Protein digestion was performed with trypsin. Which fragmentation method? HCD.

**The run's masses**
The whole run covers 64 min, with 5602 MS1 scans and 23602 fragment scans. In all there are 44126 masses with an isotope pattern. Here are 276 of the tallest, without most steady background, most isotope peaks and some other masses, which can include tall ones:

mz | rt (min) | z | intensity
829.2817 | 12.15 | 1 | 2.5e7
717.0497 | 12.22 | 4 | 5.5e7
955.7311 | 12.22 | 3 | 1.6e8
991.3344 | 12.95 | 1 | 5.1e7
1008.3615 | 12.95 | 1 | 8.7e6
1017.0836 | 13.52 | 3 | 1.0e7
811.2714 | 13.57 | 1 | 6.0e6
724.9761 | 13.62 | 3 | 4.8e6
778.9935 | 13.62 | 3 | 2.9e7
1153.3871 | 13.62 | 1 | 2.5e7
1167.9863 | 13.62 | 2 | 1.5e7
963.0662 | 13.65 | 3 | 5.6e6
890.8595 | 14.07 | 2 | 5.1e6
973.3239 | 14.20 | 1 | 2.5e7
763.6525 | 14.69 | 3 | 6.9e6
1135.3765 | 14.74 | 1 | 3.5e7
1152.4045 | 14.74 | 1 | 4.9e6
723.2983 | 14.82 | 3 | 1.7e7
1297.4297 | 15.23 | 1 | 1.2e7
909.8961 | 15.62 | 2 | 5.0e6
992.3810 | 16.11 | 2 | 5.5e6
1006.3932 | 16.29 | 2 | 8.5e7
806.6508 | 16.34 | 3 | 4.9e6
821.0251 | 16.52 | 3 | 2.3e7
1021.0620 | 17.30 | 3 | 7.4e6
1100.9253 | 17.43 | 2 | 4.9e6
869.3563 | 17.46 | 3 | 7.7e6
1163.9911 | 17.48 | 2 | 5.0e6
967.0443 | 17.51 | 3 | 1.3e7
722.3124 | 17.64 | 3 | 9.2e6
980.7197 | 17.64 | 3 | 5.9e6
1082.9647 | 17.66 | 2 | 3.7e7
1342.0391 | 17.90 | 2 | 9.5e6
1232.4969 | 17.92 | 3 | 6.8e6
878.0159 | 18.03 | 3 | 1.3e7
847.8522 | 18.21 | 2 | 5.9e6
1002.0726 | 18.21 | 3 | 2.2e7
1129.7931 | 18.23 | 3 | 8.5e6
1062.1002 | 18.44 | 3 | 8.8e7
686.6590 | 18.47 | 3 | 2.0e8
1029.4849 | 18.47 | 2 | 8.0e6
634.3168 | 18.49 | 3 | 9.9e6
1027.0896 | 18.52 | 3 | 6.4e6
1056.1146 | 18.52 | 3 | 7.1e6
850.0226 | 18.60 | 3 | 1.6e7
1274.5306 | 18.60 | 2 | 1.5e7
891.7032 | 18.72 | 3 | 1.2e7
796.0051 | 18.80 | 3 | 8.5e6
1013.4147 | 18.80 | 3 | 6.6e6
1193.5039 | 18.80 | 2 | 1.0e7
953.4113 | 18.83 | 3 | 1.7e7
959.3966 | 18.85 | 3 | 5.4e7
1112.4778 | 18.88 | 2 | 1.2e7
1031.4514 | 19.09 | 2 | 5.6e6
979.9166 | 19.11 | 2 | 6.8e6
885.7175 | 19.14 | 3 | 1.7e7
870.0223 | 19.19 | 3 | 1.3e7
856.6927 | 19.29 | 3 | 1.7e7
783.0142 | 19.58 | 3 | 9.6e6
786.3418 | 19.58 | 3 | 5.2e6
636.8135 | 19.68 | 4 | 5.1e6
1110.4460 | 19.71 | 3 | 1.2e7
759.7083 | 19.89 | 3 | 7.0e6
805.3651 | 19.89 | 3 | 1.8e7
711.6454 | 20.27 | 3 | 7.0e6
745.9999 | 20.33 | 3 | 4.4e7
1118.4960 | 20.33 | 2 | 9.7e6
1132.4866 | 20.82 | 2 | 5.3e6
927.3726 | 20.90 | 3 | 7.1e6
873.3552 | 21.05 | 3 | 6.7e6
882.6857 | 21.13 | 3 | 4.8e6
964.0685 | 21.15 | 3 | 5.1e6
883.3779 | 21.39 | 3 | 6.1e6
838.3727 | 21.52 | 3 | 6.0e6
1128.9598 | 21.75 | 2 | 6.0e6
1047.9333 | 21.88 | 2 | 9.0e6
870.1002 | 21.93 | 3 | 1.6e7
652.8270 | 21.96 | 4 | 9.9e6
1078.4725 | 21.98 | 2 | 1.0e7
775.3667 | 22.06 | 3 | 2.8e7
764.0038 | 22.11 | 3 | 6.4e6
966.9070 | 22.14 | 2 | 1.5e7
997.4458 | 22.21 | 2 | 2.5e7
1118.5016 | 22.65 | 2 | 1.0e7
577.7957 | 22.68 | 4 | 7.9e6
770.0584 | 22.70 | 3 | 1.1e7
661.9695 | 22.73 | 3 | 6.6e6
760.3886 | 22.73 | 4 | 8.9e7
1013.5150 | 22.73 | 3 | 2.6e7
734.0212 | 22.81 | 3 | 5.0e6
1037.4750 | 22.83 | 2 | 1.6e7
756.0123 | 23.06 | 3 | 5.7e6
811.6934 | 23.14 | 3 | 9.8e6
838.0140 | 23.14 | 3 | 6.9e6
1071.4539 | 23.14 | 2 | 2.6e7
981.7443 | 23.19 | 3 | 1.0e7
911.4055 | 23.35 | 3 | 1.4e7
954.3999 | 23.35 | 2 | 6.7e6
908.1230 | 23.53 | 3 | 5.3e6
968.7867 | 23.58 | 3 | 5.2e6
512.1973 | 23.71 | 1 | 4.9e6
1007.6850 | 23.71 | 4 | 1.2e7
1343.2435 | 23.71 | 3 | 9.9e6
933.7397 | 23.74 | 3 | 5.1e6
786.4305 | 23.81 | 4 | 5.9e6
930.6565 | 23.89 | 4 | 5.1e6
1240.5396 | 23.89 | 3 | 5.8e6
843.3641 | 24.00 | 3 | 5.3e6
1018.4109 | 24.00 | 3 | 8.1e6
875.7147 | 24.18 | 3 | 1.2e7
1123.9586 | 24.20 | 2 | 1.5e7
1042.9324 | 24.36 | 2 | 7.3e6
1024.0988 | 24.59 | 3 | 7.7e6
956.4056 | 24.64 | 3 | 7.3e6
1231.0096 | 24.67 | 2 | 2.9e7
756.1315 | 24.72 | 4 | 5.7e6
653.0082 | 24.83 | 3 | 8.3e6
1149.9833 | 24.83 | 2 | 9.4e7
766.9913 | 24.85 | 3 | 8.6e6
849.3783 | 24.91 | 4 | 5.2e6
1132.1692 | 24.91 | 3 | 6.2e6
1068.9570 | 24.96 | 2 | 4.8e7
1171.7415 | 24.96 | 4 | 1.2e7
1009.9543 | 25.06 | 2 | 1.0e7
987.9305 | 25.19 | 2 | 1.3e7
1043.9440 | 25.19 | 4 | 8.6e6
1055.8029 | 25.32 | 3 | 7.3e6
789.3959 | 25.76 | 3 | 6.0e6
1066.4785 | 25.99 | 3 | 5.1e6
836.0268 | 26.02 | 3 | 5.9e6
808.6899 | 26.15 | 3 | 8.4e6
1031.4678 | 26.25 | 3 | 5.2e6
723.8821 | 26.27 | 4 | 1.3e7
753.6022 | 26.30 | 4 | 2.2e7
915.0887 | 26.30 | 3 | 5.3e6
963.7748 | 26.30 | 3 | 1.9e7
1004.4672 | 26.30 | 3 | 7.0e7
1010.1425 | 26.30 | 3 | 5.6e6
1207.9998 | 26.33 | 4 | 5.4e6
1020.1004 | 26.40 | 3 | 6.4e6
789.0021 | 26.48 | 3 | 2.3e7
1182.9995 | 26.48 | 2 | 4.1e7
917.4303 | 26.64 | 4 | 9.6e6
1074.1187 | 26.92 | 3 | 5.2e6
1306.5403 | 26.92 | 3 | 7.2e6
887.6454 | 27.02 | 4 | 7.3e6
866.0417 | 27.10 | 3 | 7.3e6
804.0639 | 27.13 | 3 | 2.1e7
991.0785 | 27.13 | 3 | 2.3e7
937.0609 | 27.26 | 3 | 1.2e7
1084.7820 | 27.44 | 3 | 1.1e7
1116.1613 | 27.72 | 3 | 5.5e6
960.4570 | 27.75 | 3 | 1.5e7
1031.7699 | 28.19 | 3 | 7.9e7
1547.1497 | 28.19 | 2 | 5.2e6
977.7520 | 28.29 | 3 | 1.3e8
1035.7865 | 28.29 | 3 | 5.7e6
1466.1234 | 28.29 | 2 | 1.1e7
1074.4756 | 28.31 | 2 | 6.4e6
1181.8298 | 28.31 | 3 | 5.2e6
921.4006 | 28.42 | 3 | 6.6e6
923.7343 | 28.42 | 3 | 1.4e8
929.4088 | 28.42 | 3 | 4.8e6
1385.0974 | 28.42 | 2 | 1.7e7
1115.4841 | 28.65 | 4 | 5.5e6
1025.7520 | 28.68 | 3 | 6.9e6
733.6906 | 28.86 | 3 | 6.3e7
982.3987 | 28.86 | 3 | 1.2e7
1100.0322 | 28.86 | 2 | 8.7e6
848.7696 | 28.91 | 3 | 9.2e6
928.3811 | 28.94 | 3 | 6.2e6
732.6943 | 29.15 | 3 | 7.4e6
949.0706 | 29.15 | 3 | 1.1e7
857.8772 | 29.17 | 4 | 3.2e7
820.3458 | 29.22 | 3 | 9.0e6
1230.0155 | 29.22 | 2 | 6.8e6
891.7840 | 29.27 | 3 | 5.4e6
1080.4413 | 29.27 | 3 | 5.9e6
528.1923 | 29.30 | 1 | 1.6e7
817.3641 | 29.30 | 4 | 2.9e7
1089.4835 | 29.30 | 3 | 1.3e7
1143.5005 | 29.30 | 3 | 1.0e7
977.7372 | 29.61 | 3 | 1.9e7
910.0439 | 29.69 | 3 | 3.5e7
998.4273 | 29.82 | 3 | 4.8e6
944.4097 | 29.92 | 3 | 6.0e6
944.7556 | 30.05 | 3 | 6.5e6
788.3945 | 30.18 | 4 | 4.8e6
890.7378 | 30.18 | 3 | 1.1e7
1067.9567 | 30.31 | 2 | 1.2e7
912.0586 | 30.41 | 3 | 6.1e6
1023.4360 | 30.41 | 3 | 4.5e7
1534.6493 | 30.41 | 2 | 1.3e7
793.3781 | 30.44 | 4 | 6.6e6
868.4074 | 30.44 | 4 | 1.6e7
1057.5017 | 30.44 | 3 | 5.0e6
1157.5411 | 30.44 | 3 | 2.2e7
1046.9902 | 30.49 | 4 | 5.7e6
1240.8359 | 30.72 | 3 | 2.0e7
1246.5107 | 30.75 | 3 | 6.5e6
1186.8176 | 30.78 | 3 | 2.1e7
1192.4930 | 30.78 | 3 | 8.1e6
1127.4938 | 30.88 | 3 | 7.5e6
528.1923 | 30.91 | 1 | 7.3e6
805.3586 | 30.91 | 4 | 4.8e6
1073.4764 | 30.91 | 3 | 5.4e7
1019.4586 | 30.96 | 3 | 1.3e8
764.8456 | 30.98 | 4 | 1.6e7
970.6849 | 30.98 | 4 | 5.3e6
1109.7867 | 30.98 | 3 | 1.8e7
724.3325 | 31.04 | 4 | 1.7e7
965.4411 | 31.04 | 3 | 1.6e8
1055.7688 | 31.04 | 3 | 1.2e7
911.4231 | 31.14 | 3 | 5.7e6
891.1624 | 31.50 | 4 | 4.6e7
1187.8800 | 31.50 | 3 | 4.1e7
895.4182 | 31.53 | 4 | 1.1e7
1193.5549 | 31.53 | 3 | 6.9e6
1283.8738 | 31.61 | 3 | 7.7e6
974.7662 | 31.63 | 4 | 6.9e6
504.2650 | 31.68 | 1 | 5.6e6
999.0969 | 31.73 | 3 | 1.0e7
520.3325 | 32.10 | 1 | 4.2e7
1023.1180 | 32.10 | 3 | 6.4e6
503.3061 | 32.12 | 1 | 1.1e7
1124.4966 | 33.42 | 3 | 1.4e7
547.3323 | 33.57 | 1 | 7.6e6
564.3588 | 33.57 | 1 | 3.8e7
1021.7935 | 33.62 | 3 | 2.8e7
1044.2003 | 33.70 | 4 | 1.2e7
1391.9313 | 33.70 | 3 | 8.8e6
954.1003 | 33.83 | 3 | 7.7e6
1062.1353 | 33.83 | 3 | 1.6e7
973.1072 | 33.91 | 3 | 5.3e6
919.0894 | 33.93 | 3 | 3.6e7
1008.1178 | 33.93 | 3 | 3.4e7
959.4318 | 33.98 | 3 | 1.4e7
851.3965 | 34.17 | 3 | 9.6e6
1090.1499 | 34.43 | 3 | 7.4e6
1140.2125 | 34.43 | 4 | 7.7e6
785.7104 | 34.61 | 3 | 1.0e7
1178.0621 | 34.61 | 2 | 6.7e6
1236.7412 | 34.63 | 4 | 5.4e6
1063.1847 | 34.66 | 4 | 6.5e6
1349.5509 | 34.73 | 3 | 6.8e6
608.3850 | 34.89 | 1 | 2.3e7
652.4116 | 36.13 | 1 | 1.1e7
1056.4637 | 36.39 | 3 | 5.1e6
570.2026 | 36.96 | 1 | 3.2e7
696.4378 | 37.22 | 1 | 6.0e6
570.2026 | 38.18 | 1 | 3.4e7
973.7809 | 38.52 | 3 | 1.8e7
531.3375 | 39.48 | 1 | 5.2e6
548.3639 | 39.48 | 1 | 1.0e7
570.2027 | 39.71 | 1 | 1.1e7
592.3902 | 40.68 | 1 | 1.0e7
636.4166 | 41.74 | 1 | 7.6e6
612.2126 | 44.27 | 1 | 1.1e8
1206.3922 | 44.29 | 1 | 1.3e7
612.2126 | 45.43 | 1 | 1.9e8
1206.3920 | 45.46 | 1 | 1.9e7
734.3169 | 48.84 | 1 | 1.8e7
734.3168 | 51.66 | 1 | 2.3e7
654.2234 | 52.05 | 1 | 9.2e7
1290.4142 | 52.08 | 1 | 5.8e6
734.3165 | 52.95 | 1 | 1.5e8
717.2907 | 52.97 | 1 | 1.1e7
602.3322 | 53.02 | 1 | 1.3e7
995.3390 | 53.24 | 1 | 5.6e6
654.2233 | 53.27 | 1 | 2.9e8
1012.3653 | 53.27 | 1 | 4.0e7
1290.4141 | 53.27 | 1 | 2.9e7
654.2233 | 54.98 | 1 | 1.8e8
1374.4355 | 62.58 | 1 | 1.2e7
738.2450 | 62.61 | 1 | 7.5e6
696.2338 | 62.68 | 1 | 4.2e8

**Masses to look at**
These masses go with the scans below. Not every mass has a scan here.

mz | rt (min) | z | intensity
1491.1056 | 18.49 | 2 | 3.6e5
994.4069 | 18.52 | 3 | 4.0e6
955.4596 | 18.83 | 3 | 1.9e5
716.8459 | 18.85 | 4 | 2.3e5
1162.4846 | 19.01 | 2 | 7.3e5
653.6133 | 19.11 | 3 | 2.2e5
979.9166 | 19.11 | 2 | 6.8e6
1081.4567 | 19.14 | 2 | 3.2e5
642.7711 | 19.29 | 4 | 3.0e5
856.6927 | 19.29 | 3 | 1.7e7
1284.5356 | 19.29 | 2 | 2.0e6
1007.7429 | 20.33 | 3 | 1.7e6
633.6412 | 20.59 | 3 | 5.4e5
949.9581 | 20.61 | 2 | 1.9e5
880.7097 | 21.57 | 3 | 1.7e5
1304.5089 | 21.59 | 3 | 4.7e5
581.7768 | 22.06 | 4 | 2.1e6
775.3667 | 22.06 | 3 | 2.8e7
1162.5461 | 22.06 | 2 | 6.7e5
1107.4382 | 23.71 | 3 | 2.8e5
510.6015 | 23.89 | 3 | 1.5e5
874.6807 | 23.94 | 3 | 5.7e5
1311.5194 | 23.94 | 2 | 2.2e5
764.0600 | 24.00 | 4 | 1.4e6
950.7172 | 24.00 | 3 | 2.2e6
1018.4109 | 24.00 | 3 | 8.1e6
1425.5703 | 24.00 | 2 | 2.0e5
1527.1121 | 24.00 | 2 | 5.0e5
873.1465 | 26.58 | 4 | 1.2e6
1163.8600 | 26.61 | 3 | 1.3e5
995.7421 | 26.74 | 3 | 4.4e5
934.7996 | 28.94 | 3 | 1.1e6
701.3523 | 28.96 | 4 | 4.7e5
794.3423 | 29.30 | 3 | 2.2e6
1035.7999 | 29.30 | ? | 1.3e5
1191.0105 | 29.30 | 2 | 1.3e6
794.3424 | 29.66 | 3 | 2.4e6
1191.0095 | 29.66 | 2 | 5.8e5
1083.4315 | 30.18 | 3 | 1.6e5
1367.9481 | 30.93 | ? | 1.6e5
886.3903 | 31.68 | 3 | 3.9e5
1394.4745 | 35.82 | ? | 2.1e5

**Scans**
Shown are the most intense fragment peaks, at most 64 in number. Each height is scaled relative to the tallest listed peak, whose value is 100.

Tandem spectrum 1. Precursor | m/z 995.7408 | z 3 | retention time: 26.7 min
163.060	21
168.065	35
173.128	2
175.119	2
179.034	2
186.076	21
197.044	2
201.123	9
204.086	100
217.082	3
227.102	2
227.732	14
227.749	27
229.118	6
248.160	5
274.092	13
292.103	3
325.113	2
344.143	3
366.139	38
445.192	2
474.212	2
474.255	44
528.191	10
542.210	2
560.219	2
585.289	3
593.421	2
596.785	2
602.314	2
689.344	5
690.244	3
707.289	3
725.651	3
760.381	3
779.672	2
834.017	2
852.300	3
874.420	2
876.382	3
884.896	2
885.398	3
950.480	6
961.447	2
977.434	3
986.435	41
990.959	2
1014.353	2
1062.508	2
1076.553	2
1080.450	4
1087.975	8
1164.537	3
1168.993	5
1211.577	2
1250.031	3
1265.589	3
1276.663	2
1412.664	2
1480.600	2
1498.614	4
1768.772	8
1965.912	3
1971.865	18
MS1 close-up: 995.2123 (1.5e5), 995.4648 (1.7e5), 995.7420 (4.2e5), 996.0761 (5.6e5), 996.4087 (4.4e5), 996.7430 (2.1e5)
Peptide: DLDTDFTSNASQPETK, glycosylated (about 1216 Da of glycan, composition uncertain) (strong)
Explained peaks:
HexNAc-2H2O oxonium	168.065
HexNAc-H2O oxonium	186.076
a(2)	201.123
HexNAc oxonium	204.086
int. DT	217.082
int. PE	227.102
b(2)	229.118
y(2)	248.160
b(3)	344.143
HexHexNAc oxonium	366.139
b(4)	445.192
y(4)	474.255
Hex2HexNAc oxonium	528.191
b(5)-H2O	542.210
b(5)	560.219
y(5)-NH3	585.289
y(11)-NH3++	596.785
y(5)	602.314
y(6)	689.344
b(6)	707.289
Y2+++	725.651
y(7)	760.381
Y3+++	779.672
y(8)	874.420
Y0++	884.896
Y0++ isotope	885.398
y(9)	961.447
Y1++	986.435
y(10)	1062.508
b(10)	1080.450
Y2++	1087.975
Y3++	1168.993
Y4++	1250.031
Y0	1768.772
Y1	1971.865

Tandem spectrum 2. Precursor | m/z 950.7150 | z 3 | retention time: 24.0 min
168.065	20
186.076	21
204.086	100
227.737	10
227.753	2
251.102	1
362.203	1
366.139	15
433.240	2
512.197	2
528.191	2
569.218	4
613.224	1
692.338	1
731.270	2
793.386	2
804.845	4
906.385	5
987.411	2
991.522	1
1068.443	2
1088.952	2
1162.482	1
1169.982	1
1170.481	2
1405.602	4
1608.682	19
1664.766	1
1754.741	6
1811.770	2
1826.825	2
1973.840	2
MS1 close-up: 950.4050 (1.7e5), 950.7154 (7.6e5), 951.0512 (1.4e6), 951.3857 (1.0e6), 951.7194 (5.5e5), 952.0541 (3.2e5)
Peptide: DYGN[Glycan:HexNAc4Hex3Fuc1]YTC[Carbamidomethyl]VATNK (strong)
Explained peaks:
HexNAc-2H2O oxonium	168.065
HexNAc-H2O oxonium	186.076
HexNAc oxonium	204.086
a(2)	251.102
y(3)	362.203
HexHexNAc oxonium	366.139
y(4)	433.240
HexHexNAcFuc oxonium	512.197
Hex2HexNAc oxonium	528.191
b(5)	613.224
y(6)	692.338
y(7)	793.386
Y1++	804.845
Y2++	906.385
Y3++	987.411
Y4++	1068.443
Y0	1405.602
Y1	1608.682
Y1+Fuc	1754.741
Y2	1811.770

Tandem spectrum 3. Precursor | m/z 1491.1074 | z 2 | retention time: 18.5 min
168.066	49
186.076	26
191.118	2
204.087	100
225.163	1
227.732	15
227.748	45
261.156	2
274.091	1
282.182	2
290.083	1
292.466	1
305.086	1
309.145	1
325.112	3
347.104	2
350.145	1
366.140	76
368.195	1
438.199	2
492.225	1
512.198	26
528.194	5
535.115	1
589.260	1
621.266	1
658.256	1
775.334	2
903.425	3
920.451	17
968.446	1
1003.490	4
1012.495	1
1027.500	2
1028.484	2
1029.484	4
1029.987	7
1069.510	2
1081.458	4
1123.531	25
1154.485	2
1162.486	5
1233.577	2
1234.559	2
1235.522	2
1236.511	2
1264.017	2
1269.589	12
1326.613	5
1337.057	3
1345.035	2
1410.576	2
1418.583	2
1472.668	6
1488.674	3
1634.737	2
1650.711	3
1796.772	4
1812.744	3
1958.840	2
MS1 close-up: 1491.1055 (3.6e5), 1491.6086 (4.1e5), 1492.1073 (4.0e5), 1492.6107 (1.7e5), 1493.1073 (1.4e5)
Peptide: LSVEC[Carbamidomethyl]ANK plus an N-glycan near 2061 Da; its composition is open (strong)
Explained peaks:
HexNAc-2H2O oxonium	168.066
HexNAc-H2O oxonium	186.076
HexNAc oxonium	204.087
y(2)	261.156
b(3)-H2O	282.182
int. EC[Carbamidomethyl]	290.083
HexHexNAc oxonium	366.140
y(4)	492.225
HexHexNAcFuc oxonium	512.198
Hex2HexNAc oxonium	528.194
b(5)	589.260
y(5)	621.266
Y0	920.451
Y1	1123.531
Y1+Fuc	1269.589
Y2	1326.613
Y2+Fuc	1472.668
Y3	1488.674
Y4	1650.711
Y5	1812.744

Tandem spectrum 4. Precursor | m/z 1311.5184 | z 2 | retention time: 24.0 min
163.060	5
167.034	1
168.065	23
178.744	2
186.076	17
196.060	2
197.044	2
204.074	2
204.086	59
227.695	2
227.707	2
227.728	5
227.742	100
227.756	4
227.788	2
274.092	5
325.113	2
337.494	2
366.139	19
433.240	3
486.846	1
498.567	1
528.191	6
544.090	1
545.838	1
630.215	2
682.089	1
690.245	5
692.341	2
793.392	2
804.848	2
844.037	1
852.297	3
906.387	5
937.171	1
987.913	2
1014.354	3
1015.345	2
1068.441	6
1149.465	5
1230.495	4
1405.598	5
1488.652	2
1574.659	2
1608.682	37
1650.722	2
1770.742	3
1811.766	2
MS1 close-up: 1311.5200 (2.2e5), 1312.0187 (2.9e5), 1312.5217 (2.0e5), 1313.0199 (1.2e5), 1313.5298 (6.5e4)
Peptide: DYGN[Glycan:HexNAc2Hex5]YTC[Carbamidomethyl]VATNK (strong)
Explained peaks:
HexNAc-2H2O oxonium	168.065
HexNAc-H2O oxonium	186.076
HexNAc oxonium	204.086
HexHexNAc oxonium	366.139
y(4)	433.240
Hex2HexNAc oxonium	528.191
y(6)	692.341
y(7)	793.392
Y1++	804.848
Y2++	906.387
Y4++	1068.441
Y5++	1149.465
Y0	1405.598
Y1	1608.682
Y2	1811.766

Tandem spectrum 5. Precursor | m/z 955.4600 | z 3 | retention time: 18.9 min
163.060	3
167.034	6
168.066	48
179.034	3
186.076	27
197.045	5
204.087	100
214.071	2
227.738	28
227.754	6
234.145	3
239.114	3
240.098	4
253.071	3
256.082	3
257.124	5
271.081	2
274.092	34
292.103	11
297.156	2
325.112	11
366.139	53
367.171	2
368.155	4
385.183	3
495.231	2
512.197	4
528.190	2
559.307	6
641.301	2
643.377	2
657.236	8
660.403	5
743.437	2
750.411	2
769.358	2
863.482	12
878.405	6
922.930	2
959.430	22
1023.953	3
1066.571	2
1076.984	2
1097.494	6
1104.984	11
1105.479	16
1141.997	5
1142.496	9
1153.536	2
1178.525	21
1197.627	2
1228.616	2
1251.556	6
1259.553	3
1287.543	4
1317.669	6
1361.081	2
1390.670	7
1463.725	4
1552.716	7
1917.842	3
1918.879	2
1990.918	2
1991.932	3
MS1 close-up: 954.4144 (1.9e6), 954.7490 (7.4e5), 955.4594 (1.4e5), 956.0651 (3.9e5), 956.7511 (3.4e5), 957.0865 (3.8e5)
Peptide: QQQQQQQQQQQQQQQQQQPDLSK (strong)
Explained peaks:
y(2)	234.145
b(2)-H2O	239.114
b(2)-NH3	240.098
b(2)	257.124
b(3)-H2O	367.171
b(3)-NH3	368.155
b(3)	385.183
b(4)-H2O	495.231
y(5)	559.307
b(5)	641.301
b(6)	769.358
b(9)	1153.536

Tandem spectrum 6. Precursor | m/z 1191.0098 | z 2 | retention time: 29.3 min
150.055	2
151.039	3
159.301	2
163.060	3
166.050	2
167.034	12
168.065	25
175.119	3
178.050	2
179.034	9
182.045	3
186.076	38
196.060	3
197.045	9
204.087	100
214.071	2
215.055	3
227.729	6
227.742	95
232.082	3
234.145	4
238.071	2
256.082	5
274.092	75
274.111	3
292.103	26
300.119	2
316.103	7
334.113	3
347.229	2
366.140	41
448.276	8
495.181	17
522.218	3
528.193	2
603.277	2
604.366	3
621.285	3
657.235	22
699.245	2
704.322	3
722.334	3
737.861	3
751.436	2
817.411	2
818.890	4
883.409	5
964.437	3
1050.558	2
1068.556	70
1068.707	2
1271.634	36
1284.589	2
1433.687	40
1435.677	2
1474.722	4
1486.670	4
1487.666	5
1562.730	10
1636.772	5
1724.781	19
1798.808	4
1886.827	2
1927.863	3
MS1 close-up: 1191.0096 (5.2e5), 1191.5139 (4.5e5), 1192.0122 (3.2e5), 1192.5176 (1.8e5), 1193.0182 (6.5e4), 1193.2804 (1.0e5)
Peptide: DTTFGVTLSK with O-linked sugar of composition HexNAc2Hex2NeuAc2 (+1312.455 Da) (unlocalised) (strong)
Explained peaks:
HexNAc-2H2O oxonium	168.065
HexNAc-H2O oxonium	186.076
HexNAc oxonium	204.087
y(2)	234.145
NeuAc-H2O oxonium	274.092
NeuAc oxonium	292.103
b(3)-H2O	300.119
y(3)	347.229
HexHexNAc oxonium	366.140
y(4)	448.276
b(5)	522.218
Hex2HexNAc oxonium	528.193
b(6)-H2O	603.277
y(6)	604.366
b(6)	621.285
HexHexNAcNeuAc oxonium	657.235
b(7)-H2O	704.322
b(7)	722.334
y(7)	751.436
b(8)-H2O	817.411
Y0	1068.556
Y1	1271.634

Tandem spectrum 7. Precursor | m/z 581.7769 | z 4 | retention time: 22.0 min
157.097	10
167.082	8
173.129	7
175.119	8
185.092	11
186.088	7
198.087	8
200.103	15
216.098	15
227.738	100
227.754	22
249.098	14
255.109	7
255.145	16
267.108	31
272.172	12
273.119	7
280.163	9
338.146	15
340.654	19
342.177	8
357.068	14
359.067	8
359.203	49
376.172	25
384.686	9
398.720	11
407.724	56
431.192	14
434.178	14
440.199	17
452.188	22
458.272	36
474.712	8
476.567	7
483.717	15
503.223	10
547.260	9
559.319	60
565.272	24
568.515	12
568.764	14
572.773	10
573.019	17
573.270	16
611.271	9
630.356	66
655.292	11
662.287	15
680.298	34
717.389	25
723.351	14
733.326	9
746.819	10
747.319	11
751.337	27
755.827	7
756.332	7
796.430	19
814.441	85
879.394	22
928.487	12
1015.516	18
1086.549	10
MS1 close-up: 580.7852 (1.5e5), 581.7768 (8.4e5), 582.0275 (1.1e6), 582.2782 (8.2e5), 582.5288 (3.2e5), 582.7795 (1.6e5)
Peptide: EHANIDAQSGSQASNPSATVSPR (very strong)
Explained peaks:
int. PS-CO	157.097
int. PS-H2O	167.082
y(1)	175.119
int. PS	185.092
int. AN	186.088
int. QS-H2O	198.087
int. AQ	200.103
int. QS	216.098
b(2)-H2O	249.098
int. QSG-H2O	255.109
y(2)-NH3	255.145
b(2)	267.108
y(2)	272.172
int. QSG	273.119
y(5)++	280.163
b(3)	338.146
b(6)++	340.654
y(3)-NH3	342.177
y(3)	359.203
b(7)++	376.172
y(8)-H2O++	398.720
y(8)++	407.724
b(8)-H2O++	431.192
b(4)-H2O	434.178
b(8)++	440.199
b(4)	452.188
y(4)	458.272
b(9)-H2O++	474.712
b(9)++	483.717
b(10)-H2O++	503.223
b(5)-H2O	547.260
y(5)	559.319
b(5)	565.272
y(6)	630.356
b(13)++	655.292
b(6)-H2O	662.287
b(6)	680.298
y(7)	717.389
y(15)++	723.351
b(7)-H2O	733.326
b(15)-H2O++	746.819
b(15)-NH3++	747.319
b(7)	751.337
b(15)++	755.827
b(15)++ isotope	756.332
y(8)-H2O	796.430
y(8)	814.441
b(8)	879.394
y(9)	928.487
y(10)	1015.516
y(11)	1086.549

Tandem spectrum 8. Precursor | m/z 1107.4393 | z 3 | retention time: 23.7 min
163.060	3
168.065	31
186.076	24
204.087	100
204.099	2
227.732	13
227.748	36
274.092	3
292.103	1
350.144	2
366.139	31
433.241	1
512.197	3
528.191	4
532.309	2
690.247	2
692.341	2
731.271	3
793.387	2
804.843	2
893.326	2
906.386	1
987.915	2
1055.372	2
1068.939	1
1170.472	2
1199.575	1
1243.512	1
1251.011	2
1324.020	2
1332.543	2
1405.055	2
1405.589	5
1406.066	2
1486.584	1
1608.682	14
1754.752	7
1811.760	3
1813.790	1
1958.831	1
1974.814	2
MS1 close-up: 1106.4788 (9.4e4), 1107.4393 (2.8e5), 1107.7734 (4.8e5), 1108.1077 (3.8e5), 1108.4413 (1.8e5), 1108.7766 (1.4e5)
Peptide: DYGNYTC[Carbamidomethyl]VATNK carrying about 1915 Da of N-glycan of unsettled composition (strong)
Explained peaks:
HexNAc-2H2O oxonium	168.065
HexNAc-H2O oxonium	186.076
HexNAc oxonium	204.087
HexHexNAc oxonium	366.139
y(4)	433.241
HexHexNAcFuc oxonium	512.197
Hex2HexNAc oxonium	528.191
y(5)	532.309
y(6)	692.341
y(7)	793.387
Y1++	804.843
Y2++	906.386
Y0	1405.589
Y1	1608.682
Y1+Fuc	1754.752
Y2	1811.760

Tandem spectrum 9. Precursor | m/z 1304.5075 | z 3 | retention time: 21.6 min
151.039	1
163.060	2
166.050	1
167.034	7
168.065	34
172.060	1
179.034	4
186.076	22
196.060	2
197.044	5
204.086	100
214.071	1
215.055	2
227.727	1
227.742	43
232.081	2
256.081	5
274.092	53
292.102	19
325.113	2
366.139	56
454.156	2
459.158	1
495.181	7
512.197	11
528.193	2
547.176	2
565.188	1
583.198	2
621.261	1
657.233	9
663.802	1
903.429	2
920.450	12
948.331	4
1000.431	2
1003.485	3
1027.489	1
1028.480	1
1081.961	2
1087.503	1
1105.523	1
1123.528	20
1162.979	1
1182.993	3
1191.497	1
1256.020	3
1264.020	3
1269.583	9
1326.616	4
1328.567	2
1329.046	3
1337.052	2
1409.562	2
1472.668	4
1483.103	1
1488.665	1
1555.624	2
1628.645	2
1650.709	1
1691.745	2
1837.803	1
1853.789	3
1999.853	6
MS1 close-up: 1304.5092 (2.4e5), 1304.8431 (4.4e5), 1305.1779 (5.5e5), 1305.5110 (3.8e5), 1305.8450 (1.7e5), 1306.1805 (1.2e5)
Peptide: no confident match

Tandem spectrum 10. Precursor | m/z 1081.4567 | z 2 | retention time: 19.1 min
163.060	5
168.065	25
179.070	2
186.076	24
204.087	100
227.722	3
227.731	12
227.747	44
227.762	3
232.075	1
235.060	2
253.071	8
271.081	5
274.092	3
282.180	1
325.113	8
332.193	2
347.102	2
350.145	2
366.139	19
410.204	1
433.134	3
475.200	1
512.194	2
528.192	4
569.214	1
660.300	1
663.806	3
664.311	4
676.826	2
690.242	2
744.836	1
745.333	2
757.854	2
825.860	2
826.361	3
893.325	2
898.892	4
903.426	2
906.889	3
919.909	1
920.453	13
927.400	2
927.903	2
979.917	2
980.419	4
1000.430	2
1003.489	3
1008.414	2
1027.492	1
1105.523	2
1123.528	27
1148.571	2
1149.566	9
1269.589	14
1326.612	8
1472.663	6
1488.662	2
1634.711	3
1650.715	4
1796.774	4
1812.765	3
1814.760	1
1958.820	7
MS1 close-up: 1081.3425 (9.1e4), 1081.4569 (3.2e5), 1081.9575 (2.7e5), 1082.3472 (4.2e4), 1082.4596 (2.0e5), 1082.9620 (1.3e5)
Peptide: LSVEC[Carbamidomethyl]AN[Glycan:HexNAc3Hex3Fuc1]K (strong)
Explained peaks:
HexNAc-2H2O oxonium	168.065
HexNAc-H2O oxonium	186.076
HexNAc oxonium	204.087
int. C[Carbamidomethyl]A	232.075
b(3)-H2O	282.180
y(3)	332.193
HexHexNAc oxonium	366.139
y(4)-NH3	475.200
HexHexNAcFuc oxonium	512.194
Hex2HexNAc oxonium	528.192
b(6)	660.300
Y2++	663.806
Y2++ isotope	664.311
Y3++	744.836
Y3++ isotope	745.333
Y4++	825.860
Y4++ isotope	826.361
Y5++	906.889
Y0	920.453
Y1	1123.528
Y1+Fuc	1269.589
Y2	1326.612
Y2+Fuc	1472.663
Y3	1488.662
Y4	1650.715
Y5	1812.765

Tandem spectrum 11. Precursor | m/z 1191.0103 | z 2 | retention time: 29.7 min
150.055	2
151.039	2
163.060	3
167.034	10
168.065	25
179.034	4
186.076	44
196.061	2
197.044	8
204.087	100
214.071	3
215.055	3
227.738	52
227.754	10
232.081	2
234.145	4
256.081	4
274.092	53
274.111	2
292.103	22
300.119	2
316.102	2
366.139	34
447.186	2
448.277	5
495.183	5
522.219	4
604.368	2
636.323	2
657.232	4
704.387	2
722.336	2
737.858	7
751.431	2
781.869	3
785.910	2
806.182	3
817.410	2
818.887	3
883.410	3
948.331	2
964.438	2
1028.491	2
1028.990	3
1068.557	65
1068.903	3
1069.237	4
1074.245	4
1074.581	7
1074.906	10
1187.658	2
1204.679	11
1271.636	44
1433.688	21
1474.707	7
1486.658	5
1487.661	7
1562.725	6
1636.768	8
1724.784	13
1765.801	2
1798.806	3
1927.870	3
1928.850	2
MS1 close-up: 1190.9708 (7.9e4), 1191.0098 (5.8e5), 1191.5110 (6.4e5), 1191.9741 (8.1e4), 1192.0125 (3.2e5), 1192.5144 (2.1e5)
Peptide: DTTFGVTLSK with O-linked sugar of composition HexNAc2Hex2NeuAc2 (+1312.455 Da) (unlocalised) (strong)
Explained peaks:
HexNAc-2H2O oxonium	168.065
HexNAc-H2O oxonium	186.076
HexNAc oxonium	204.087
y(2)	234.145
NeuAc-H2O oxonium	274.092
NeuAc oxonium	292.103
b(3)-H2O	300.119
HexHexNAc oxonium	366.139
b(4)-H2O	447.186
y(4)	448.277
b(5)	522.219
y(6)	604.368
Y1++	636.323
HexHexNAcNeuAc oxonium	657.232
b(7)	722.336
y(7)	751.431
b(8)-H2O	817.410
Y0	1068.557
Y1	1271.636

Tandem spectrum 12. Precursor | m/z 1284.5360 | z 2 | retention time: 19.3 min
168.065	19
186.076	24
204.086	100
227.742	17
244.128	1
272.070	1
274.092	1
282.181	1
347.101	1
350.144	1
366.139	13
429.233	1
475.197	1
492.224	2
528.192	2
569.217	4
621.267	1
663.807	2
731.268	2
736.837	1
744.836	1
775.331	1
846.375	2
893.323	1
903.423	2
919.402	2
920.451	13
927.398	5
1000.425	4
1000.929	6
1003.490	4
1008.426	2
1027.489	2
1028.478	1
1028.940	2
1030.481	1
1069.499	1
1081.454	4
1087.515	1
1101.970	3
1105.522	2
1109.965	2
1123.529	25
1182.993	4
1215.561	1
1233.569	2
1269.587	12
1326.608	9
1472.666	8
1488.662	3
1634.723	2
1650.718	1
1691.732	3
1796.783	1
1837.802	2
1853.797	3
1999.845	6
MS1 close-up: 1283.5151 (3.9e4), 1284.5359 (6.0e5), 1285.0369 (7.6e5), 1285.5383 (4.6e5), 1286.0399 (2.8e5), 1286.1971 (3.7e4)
Peptide: LSVEC[Carbamidomethyl]AN[Glycan:HexNAc5Hex3Fuc1]K (strong)
Explained peaks:
HexNAc-2H2O oxonium	168.065
HexNAc-H2O oxonium	186.076
HexNAc oxonium	204.086
y(2)-NH3	244.128
b(3)-H2O	282.181
HexHexNAc oxonium	366.139
b(4)	429.233
y(4)-NH3	475.197
y(4)	492.224
Hex2HexNAc oxonium	528.192
y(5)	621.267
Y2++	663.807
Y2+Fuc++	736.837
Y3++	744.836
Y0	920.451
Y1	1123.529
Y1+Fuc	1269.587
Y2	1326.608
Y2+Fuc	1472.666
Y3	1488.662
Y4	1650.718

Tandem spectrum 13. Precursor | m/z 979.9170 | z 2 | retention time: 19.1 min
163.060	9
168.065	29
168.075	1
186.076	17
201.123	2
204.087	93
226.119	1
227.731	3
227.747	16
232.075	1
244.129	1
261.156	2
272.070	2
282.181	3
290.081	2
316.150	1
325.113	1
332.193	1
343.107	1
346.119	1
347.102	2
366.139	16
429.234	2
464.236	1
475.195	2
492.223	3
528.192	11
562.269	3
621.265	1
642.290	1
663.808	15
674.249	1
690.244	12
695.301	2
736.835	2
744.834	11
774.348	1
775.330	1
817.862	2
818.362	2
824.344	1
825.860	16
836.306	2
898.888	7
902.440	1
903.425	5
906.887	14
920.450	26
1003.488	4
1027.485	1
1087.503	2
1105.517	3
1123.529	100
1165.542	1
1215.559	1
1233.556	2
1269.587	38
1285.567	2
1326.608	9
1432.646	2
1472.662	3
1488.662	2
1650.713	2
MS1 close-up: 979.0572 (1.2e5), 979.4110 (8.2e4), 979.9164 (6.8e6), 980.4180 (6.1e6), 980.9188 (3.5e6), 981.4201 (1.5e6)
Peptide: LSVEC[Carbamidomethyl]AN[Glycan:HexNAc2Hex3Fuc1]K (strong)
Explained peaks:
HexNAc-2H2O oxonium	168.065
HexNAc-H2O oxonium	186.076
b(2)	201.123
HexNAc oxonium	204.087
int. C[Carbamidomethyl]A	232.075
y(2)-NH3	244.129
y(2)	261.156
int. EC[Carbamidomethyl]-H2O	272.070
b(3)-H2O	282.181
int. EC[Carbamidomethyl]	290.081
int. SVE	316.150
y(3)	332.193
int. C[Carbamidomethyl]AN	346.119
HexHexNAc oxonium	366.139
b(4)	429.234
y(4)-NH3	475.195
y(4)	492.223
Hex2HexNAc oxonium	528.192
Y1++	562.269
y(5)	621.265
b(6)-H2O	642.290
Y2++	663.808
Y2+Fuc++	736.835
Y3++	744.834
b(7)	774.348
Y4++	825.860
Y5++	906.887
Y0	920.450
Y1	1123.529
Y1+Fuc	1269.587
Y2	1326.608
Y2+Fuc	1472.662
Y3	1488.662
Y4	1650.713

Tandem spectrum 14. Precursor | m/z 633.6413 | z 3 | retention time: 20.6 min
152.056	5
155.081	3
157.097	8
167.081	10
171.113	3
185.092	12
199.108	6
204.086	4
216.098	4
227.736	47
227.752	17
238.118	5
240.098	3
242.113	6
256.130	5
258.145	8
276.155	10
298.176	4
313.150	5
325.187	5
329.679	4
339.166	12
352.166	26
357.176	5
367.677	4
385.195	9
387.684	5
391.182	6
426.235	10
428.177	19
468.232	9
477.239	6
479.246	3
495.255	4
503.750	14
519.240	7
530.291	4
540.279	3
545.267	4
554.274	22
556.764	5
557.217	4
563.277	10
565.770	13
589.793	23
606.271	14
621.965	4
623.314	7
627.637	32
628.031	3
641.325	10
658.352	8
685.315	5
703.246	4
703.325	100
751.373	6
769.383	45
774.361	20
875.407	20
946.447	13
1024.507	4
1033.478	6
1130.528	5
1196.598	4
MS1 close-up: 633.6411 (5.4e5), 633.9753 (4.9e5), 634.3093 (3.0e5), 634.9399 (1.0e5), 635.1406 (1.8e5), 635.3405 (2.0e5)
Peptide: TPVQSQQPSATAPSGADEK (very strong)
Explained peaks:
int. PS-CO	157.097
int. PS-H2O	167.081
a(2)	171.113
int. PS	185.092
b(2)	199.108
int. QS	216.098
int. PSA-H2O	238.118
int. PSG	242.113
int. PSA	256.130
y(2)-H2O	258.145
y(2)	276.155
b(3)	298.176
int. QPS	313.150
int. PVQ	325.187
y(7)++	352.166
int. PSAT	357.176
y(8)++	387.684
y(3)	391.182
b(4)	426.235
int. PSGAD	428.177
b(5)-H2O	495.255
y(5)	519.240
int. PVQSQ	540.279
y(12)-H2O++	556.764
int. PSGADE	557.217
y(12)++	565.770
y(6)	606.271
b(6)-H2O	623.314
p-H2O+++	627.637
b(6)	641.325
y(7)-H2O	685.315
y(7)	703.325
b(7)-H2O	751.373
b(7)	769.383
y(8)	774.361
y(9)	875.407
y(10)	946.447
b(10)	1024.507
y(11)	1033.478
y(12)	1130.528
b(12)	1196.598

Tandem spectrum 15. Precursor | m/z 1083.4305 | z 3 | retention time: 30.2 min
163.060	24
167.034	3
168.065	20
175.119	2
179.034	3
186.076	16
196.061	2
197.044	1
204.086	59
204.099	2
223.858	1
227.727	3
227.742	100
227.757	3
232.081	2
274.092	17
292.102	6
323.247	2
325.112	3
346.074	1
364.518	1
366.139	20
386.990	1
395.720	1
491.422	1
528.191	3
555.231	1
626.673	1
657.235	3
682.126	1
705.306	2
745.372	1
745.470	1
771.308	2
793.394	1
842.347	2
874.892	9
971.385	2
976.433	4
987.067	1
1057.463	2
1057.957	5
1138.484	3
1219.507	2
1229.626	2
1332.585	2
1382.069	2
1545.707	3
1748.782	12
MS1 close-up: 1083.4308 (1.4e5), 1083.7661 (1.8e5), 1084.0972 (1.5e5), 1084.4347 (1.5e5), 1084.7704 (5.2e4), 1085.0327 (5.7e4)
Peptide: VNFTLEASEGC[Carbamidomethyl]YR, glycosylated (about 1703 Da of glycan, composition uncertain) (strong)
Explained peaks:
HexNAc-2H2O oxonium	168.065
y(1)	175.119
HexNAc-H2O oxonium	186.076
HexNAc oxonium	204.086
HexHexNAc oxonium	366.139
Hex2HexNAc oxonium	528.191
y(4)	555.231
Y3+++	705.306
y(6)	771.308
y(7)	842.347
Y1++	874.892
y(8)	971.385
Y2++	976.433
Y3++	1057.463
Y3++ isotope	1057.957
Y4++	1138.484
Y5++	1219.507
y(11)	1332.585
Y0	1545.707
Y1	1748.782

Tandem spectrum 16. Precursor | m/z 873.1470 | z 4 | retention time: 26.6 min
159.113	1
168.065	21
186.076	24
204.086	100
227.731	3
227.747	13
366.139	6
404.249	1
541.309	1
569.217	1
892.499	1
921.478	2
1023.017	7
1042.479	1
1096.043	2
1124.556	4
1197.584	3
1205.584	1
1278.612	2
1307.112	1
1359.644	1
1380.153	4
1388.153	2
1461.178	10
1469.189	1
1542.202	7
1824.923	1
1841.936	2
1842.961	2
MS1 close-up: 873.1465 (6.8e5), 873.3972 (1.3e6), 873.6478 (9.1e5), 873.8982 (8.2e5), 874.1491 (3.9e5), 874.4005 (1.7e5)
Peptide: SVAQN[Glycan:HexNAc5Hex3Fuc1]YSSITHLHSIGK (strong)
Explained peaks:
y(3)++	159.113
HexNAc-2H2O oxonium	168.065
HexNAc-H2O oxonium	186.076
HexNAc oxonium	204.086
HexHexNAc oxonium	366.139
y(4)	404.249
y(5)	541.309
y(8)	892.499
Y0++	921.478
Y1++	1023.017
Y1+Fuc++	1096.043
Y2++	1124.556
Y2+Fuc++	1197.584
Y3++	1205.584
Y0	1841.936

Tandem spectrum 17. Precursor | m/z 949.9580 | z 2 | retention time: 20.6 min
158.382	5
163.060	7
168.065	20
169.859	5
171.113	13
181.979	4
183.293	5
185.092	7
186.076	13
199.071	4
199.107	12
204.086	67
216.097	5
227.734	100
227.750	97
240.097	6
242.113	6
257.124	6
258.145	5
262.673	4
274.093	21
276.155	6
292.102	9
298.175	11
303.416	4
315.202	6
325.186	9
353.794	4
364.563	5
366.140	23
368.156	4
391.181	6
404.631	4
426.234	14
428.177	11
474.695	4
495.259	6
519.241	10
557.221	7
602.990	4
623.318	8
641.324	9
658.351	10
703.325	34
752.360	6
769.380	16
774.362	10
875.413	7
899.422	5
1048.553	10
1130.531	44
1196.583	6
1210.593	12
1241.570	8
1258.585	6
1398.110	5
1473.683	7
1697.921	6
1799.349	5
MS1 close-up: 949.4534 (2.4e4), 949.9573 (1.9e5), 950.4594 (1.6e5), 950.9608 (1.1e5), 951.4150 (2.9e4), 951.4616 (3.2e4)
The same neutral mass as scan 14, at another charge and at about the same time. Recurring here: scan 14's b(12), y(2), y(3), y(5), y(7), y(8), y(9) and y(12).
Peptide: TPVQSQQPSATAPSGADEK (very strong)
Explained peaks:
a(2)	171.113
b(2)	199.107
int. SGA	216.097
int. PSG	242.113
y(2)-H2O	258.145
y(2)	276.155
b(3)	298.175
int. PVQ	325.186
y(3)	391.181
b(4)	426.234
int. PSGAD	428.177
b(5)-H2O	495.259
y(5)	519.241
int. PSGADE	557.221
b(6)-H2O	623.318
b(6)	641.324
y(7)	703.325
b(7)-NH3	752.360
b(7)	769.380
y(8)	774.362
y(9)	875.413
y(18)++	899.422
y(12)	1130.531
b(12)	1196.583
y(13)-NH3	1241.570
y(13)	1258.585
y(15)	1473.683

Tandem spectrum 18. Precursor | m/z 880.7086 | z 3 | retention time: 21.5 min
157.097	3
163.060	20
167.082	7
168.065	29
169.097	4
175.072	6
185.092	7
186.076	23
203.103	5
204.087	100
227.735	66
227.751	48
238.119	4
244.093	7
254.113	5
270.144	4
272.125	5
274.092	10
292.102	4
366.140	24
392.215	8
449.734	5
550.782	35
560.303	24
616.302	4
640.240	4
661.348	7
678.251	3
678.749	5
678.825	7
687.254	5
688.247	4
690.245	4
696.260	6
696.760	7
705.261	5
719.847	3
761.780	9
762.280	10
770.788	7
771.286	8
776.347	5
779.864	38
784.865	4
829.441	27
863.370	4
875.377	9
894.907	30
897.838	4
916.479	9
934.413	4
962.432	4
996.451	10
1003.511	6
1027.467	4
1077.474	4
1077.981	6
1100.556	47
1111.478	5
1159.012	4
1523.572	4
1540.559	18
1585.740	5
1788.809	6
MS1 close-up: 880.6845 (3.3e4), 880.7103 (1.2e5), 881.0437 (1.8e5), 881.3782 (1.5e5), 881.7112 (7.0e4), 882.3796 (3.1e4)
Peptide: TEPPLNASAGDQEEK with an N-glycan of about 1054 Da, composition not settled (strong)
Explained peaks:
HexNAc-2H2O oxonium	168.065
HexNAc-H2O oxonium	186.076
y(3)++	203.103
HexNAc oxonium	204.087
int. AGD	244.093
HexHexNAc oxonium	366.140
y(7)	776.347
y(8)	863.370
Y1++	894.907
y(9)	934.413
Y2++	996.451
Y3++	1077.474
Y3++ isotope	1077.981
Y0	1585.740
Y1	1788.809

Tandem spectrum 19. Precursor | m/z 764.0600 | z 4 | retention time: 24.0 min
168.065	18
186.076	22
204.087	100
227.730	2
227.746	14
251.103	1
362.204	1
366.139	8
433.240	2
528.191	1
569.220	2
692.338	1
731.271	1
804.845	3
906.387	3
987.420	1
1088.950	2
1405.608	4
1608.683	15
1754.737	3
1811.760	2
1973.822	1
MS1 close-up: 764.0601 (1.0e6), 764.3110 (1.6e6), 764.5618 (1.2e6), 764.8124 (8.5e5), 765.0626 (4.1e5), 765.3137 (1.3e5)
Peptide: DYGN[Glycan:HexNAc5Hex3Fuc1]YTC[Carbamidomethyl]VATNK (strong)
Explained peaks:
HexNAc-2H2O oxonium	168.065
HexNAc-H2O oxonium	186.076
HexNAc oxonium	204.087
a(2)	251.103
y(3)	362.204
HexHexNAc oxonium	366.139
y(4)	433.240
Hex2HexNAc oxonium	528.191
y(6)	692.338
Y1++	804.845
Y2++	906.387
Y3++	987.420
Y0	1405.608
Y1	1608.683
Y1+Fuc	1754.737
Y2	1811.760
Y3	1973.822

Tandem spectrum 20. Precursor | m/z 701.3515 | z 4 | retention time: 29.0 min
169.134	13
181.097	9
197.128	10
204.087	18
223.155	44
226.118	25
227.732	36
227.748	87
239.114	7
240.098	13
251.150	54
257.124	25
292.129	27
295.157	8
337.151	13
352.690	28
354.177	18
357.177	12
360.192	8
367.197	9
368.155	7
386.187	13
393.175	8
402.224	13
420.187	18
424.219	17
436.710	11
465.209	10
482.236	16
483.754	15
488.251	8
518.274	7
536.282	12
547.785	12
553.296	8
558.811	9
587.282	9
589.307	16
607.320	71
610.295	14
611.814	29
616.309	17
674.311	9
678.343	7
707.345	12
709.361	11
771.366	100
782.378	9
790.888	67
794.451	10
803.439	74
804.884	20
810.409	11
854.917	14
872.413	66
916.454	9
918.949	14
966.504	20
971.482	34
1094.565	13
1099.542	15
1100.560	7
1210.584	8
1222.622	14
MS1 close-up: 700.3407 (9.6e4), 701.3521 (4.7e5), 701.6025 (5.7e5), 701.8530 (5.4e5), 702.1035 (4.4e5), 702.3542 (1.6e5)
Peptide: HIPTSAPVYQQPQQQQVTPSYGGYK (very strong)
Explained peaks:
int. PV-CO	169.134
int. PV	197.128
a(2)	223.155
int. QP	226.118
b(2)	251.150
int. QQ	257.124
int. YQ	292.129
b(6)-H2O++	295.157
b(7)++	352.690
int. QQP	354.177
int. PTSA	357.177
int. PVY	360.192
y(3)	367.197
y(7)++	386.187
b(8)++	402.224
int. YQQ	420.187
y(4)	424.219
y(8)++	436.710
int. QQPQ	482.236
b(9)++	483.754
int. PVYQ	488.251
b(5)-H2O	518.274
b(5)	536.282
b(10)++	547.785
int. PTSAPV	553.296
y(5)	587.282
b(6)-H2O	589.307
b(6)	607.320
int. PQQQQ	610.295
b(11)++	611.814
int. PVYQQ	616.309
y(6)	674.311
int. PQQQQV	709.361
y(7)	771.366
y(14)-NH3++	782.378
y(14)++	790.888
b(8)	803.439
y(15)++	854.917
y(8)	872.413
b(16)++	916.454
y(16)++	918.949
b(9)	966.504
y(9)	971.482
b(10)	1094.565
y(10)	1099.542
b(11)	1222.622

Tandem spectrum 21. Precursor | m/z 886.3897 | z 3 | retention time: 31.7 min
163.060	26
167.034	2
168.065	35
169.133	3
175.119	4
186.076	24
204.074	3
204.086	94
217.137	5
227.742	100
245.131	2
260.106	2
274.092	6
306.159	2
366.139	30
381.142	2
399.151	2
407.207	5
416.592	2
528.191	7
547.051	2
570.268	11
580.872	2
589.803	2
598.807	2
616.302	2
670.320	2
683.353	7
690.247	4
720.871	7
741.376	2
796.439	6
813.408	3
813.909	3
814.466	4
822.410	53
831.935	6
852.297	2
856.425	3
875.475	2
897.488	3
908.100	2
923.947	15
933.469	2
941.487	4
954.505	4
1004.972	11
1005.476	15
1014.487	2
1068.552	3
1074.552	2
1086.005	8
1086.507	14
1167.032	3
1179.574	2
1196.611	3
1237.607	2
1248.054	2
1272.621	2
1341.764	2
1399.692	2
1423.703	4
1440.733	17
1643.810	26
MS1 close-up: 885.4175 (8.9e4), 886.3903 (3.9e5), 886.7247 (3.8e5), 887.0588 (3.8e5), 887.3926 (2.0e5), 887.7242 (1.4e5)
Peptide: IMQN[Glycan:HexNAc2Hex5]GTILYTMR (strong)
Explained peaks:
HexNAc-2H2O oxonium	168.065
y(1)	175.119
HexNAc-H2O oxonium	186.076
HexNAc oxonium	204.086
a(2)	217.137
b(2)	245.131
int. MQ	260.106
y(2)	306.159
HexHexNAc oxonium	366.139
y(3)	407.207
Hex2HexNAc oxonium	528.191
y(4)	570.268
y(10)-H2O++	589.803
y(10)++	598.807
Y2+++	616.302
Y3+++	670.320
y(5)	683.353
Y0++	720.871
y(6)	796.439
Y1++	822.410
y(7)	897.488
Y2++	923.947
y(8)	954.505
Y3++	1004.972
Y3++ isotope	1005.476
y(9)	1068.552
Y4++	1086.005
Y4++ isotope	1086.507
Y5++	1167.032
y(10)-NH3	1179.574
y(10)	1196.611
Y0	1440.733
Y1	1643.810

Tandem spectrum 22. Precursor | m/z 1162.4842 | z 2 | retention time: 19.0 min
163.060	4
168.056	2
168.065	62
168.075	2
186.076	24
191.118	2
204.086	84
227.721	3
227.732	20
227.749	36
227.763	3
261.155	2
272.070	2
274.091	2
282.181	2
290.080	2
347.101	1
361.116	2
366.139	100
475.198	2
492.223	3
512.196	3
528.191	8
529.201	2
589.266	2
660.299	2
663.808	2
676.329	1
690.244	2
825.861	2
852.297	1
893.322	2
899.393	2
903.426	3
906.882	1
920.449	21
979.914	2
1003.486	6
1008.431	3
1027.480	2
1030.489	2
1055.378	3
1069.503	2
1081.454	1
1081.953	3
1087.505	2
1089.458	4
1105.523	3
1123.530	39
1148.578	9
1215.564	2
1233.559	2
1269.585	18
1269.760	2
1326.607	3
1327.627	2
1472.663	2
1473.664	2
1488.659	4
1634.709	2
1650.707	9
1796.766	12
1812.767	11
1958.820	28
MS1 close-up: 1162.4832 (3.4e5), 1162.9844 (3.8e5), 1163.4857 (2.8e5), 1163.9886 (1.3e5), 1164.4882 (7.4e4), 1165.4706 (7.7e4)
Peptide: LSVEC[Carbamidomethyl]AN[Glycan:HexNAc3Hex4Fuc1]K (strong)
Explained peaks:
HexNAc-2H2O oxonium	168.065
HexNAc-H2O oxonium	186.076
HexNAc oxonium	204.086
y(2)	261.155
int. EC[Carbamidomethyl]-H2O	272.070
b(3)-H2O	282.181
int. EC[Carbamidomethyl]	290.080
int. EC[Carbamidomethyl]A	361.116
HexHexNAc oxonium	366.139
y(4)-NH3	475.198
y(4)	492.223
HexHexNAcFuc oxonium	512.196
Hex2HexNAc oxonium	528.191
b(5)	589.266
b(6)	660.299
Y2++	663.808
Y4++	825.861
Y5++	906.882
Y0	920.449
Y1	1123.530
Y1+Fuc	1269.585
Y2	1326.607
Y2+Fuc	1472.663
Y2+Fuc isotope	1473.664
Y3	1488.659
Y4	1650.707
Y5	1812.767

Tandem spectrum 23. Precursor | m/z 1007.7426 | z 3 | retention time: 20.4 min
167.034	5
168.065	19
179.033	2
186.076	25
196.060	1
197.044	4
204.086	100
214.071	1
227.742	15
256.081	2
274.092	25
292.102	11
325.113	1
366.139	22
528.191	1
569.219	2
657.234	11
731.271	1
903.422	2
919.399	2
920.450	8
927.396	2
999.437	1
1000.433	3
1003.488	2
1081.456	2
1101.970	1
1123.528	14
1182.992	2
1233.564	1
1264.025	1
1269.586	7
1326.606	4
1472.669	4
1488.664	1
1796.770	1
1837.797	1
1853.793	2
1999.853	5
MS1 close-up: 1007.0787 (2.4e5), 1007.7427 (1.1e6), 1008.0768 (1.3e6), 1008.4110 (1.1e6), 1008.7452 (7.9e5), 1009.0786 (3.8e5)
Peptide: unassigned

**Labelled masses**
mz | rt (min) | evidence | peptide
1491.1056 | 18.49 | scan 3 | LSVEC[Carbamidomethyl]ANK plus an N-glycan near 2061 Da; its composition is open
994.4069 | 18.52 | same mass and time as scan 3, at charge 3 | LSVEC[Carbamidomethyl]ANK plus an N-glycan near 2061 Da; its composition is open
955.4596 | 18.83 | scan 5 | QQQQQQQQQQQQQQQQQQPDLSK
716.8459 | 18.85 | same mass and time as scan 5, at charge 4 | QQQQQQQQQQQQQQQQQQPDLSK
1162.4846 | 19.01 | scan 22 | LSVEC[Carbamidomethyl]AN[Glycan:HexNAc3Hex4Fuc1]K
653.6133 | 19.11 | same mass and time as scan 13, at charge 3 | LSVEC[Carbamidomethyl]AN[Glycan:HexNAc2Hex3Fuc1]K
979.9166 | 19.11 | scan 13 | LSVEC[Carbamidomethyl]AN[Glycan:HexNAc2Hex3Fuc1]K
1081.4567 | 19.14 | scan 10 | LSVEC[Carbamidomethyl]AN[Glycan:HexNAc3Hex3Fuc1]K
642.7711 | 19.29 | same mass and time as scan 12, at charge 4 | LSVEC[Carbamidomethyl]AN[Glycan:HexNAc5Hex3Fuc1]K
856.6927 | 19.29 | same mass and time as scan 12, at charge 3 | LSVEC[Carbamidomethyl]AN[Glycan:HexNAc5Hex3Fuc1]K
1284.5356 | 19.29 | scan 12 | LSVEC[Carbamidomethyl]AN[Glycan:HexNAc5Hex3Fuc1]K
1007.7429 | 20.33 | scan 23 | unlabelled
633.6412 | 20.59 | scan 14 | TPVQSQQPSATAPSGADEK
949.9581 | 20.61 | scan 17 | TPVQSQQPSATAPSGADEK
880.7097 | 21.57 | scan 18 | TEPPLNASAGDQEEK with an N-glycan of about 1054 Da, composition not settled
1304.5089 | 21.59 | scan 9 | unlabelled
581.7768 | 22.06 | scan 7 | EHANIDAQSGSQASNPSATVSPR
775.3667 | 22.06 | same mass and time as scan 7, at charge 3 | EHANIDAQSGSQASNPSATVSPR
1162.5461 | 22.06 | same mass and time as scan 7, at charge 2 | EHANIDAQSGSQASNPSATVSPR
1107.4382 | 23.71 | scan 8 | DYGNYTC[Carbamidomethyl]VATNK with an N-glycan of about 1915 Da, composition not settled
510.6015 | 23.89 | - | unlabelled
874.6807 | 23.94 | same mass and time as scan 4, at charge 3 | DYGN[Glycan:HexNAc2Hex5]YTC[Carbamidomethyl]VATNK
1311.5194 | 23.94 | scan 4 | DYGN[Glycan:HexNAc2Hex5]YTC[Carbamidomethyl]VATNK
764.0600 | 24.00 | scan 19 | DYGN[Glycan:HexNAc5Hex3Fuc1]YTC[Carbamidomethyl]VATNK
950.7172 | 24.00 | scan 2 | DYGN[Glycan:HexNAc4Hex3Fuc1]YTC[Carbamidomethyl]VATNK
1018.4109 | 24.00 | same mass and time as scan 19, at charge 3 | DYGN[Glycan:HexNAc5Hex3Fuc1]YTC[Carbamidomethyl]VATNK
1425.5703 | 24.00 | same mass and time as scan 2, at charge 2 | DYGN[Glycan:HexNAc4Hex3Fuc1]YTC[Carbamidomethyl]VATNK
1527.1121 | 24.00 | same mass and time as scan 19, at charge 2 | DYGN[Glycan:HexNAc5Hex3Fuc1]YTC[Carbamidomethyl]VATNK
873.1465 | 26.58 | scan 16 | SVAQN[Glycan:HexNAc5Hex3Fuc1]YSSITHLHSIGK
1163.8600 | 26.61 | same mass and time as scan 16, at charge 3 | SVAQN[Glycan:HexNAc5Hex3Fuc1]YSSITHLHSIGK
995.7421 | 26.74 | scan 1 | DLDTDFTSNASQPETK carrying about 1216 Da of N-glycan of unsettled composition
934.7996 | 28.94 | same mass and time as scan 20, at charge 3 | HIPTSAPVYQQPQQQQVTPSYGGYK
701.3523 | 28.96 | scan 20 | HIPTSAPVYQQPQQQQVTPSYGGYK
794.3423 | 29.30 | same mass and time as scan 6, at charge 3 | DTTFGVTLSK with O-linked sugar of composition HexNAc2Hex2NeuAc2 (+1312.455 Da); the site is not settled
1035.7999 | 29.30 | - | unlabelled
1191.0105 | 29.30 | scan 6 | DTTFGVTLSK and O-linked sugar of composition HexNAc2Hex2NeuAc2 (+1312.455 Da), position not fixed by the fragments
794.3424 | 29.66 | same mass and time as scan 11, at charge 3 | DTTFGVTLSK with O-linked sugar of composition HexNAc2Hex2NeuAc2 (+1312.455 Da); the site is not settled
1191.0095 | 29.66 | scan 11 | DTTFGVTLSK + O-linked sugar of composition HexNAc2Hex2NeuAc2 (+1312.455 Da) (site open)
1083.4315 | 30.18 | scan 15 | VNFTLEASEGC[Carbamidomethyl]YR with an N-glycan of about 1703 Da, composition not settled
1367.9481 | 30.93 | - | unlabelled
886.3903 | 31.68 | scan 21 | IMQN[Glycan:HexNAc2Hex5]GTILYTMR
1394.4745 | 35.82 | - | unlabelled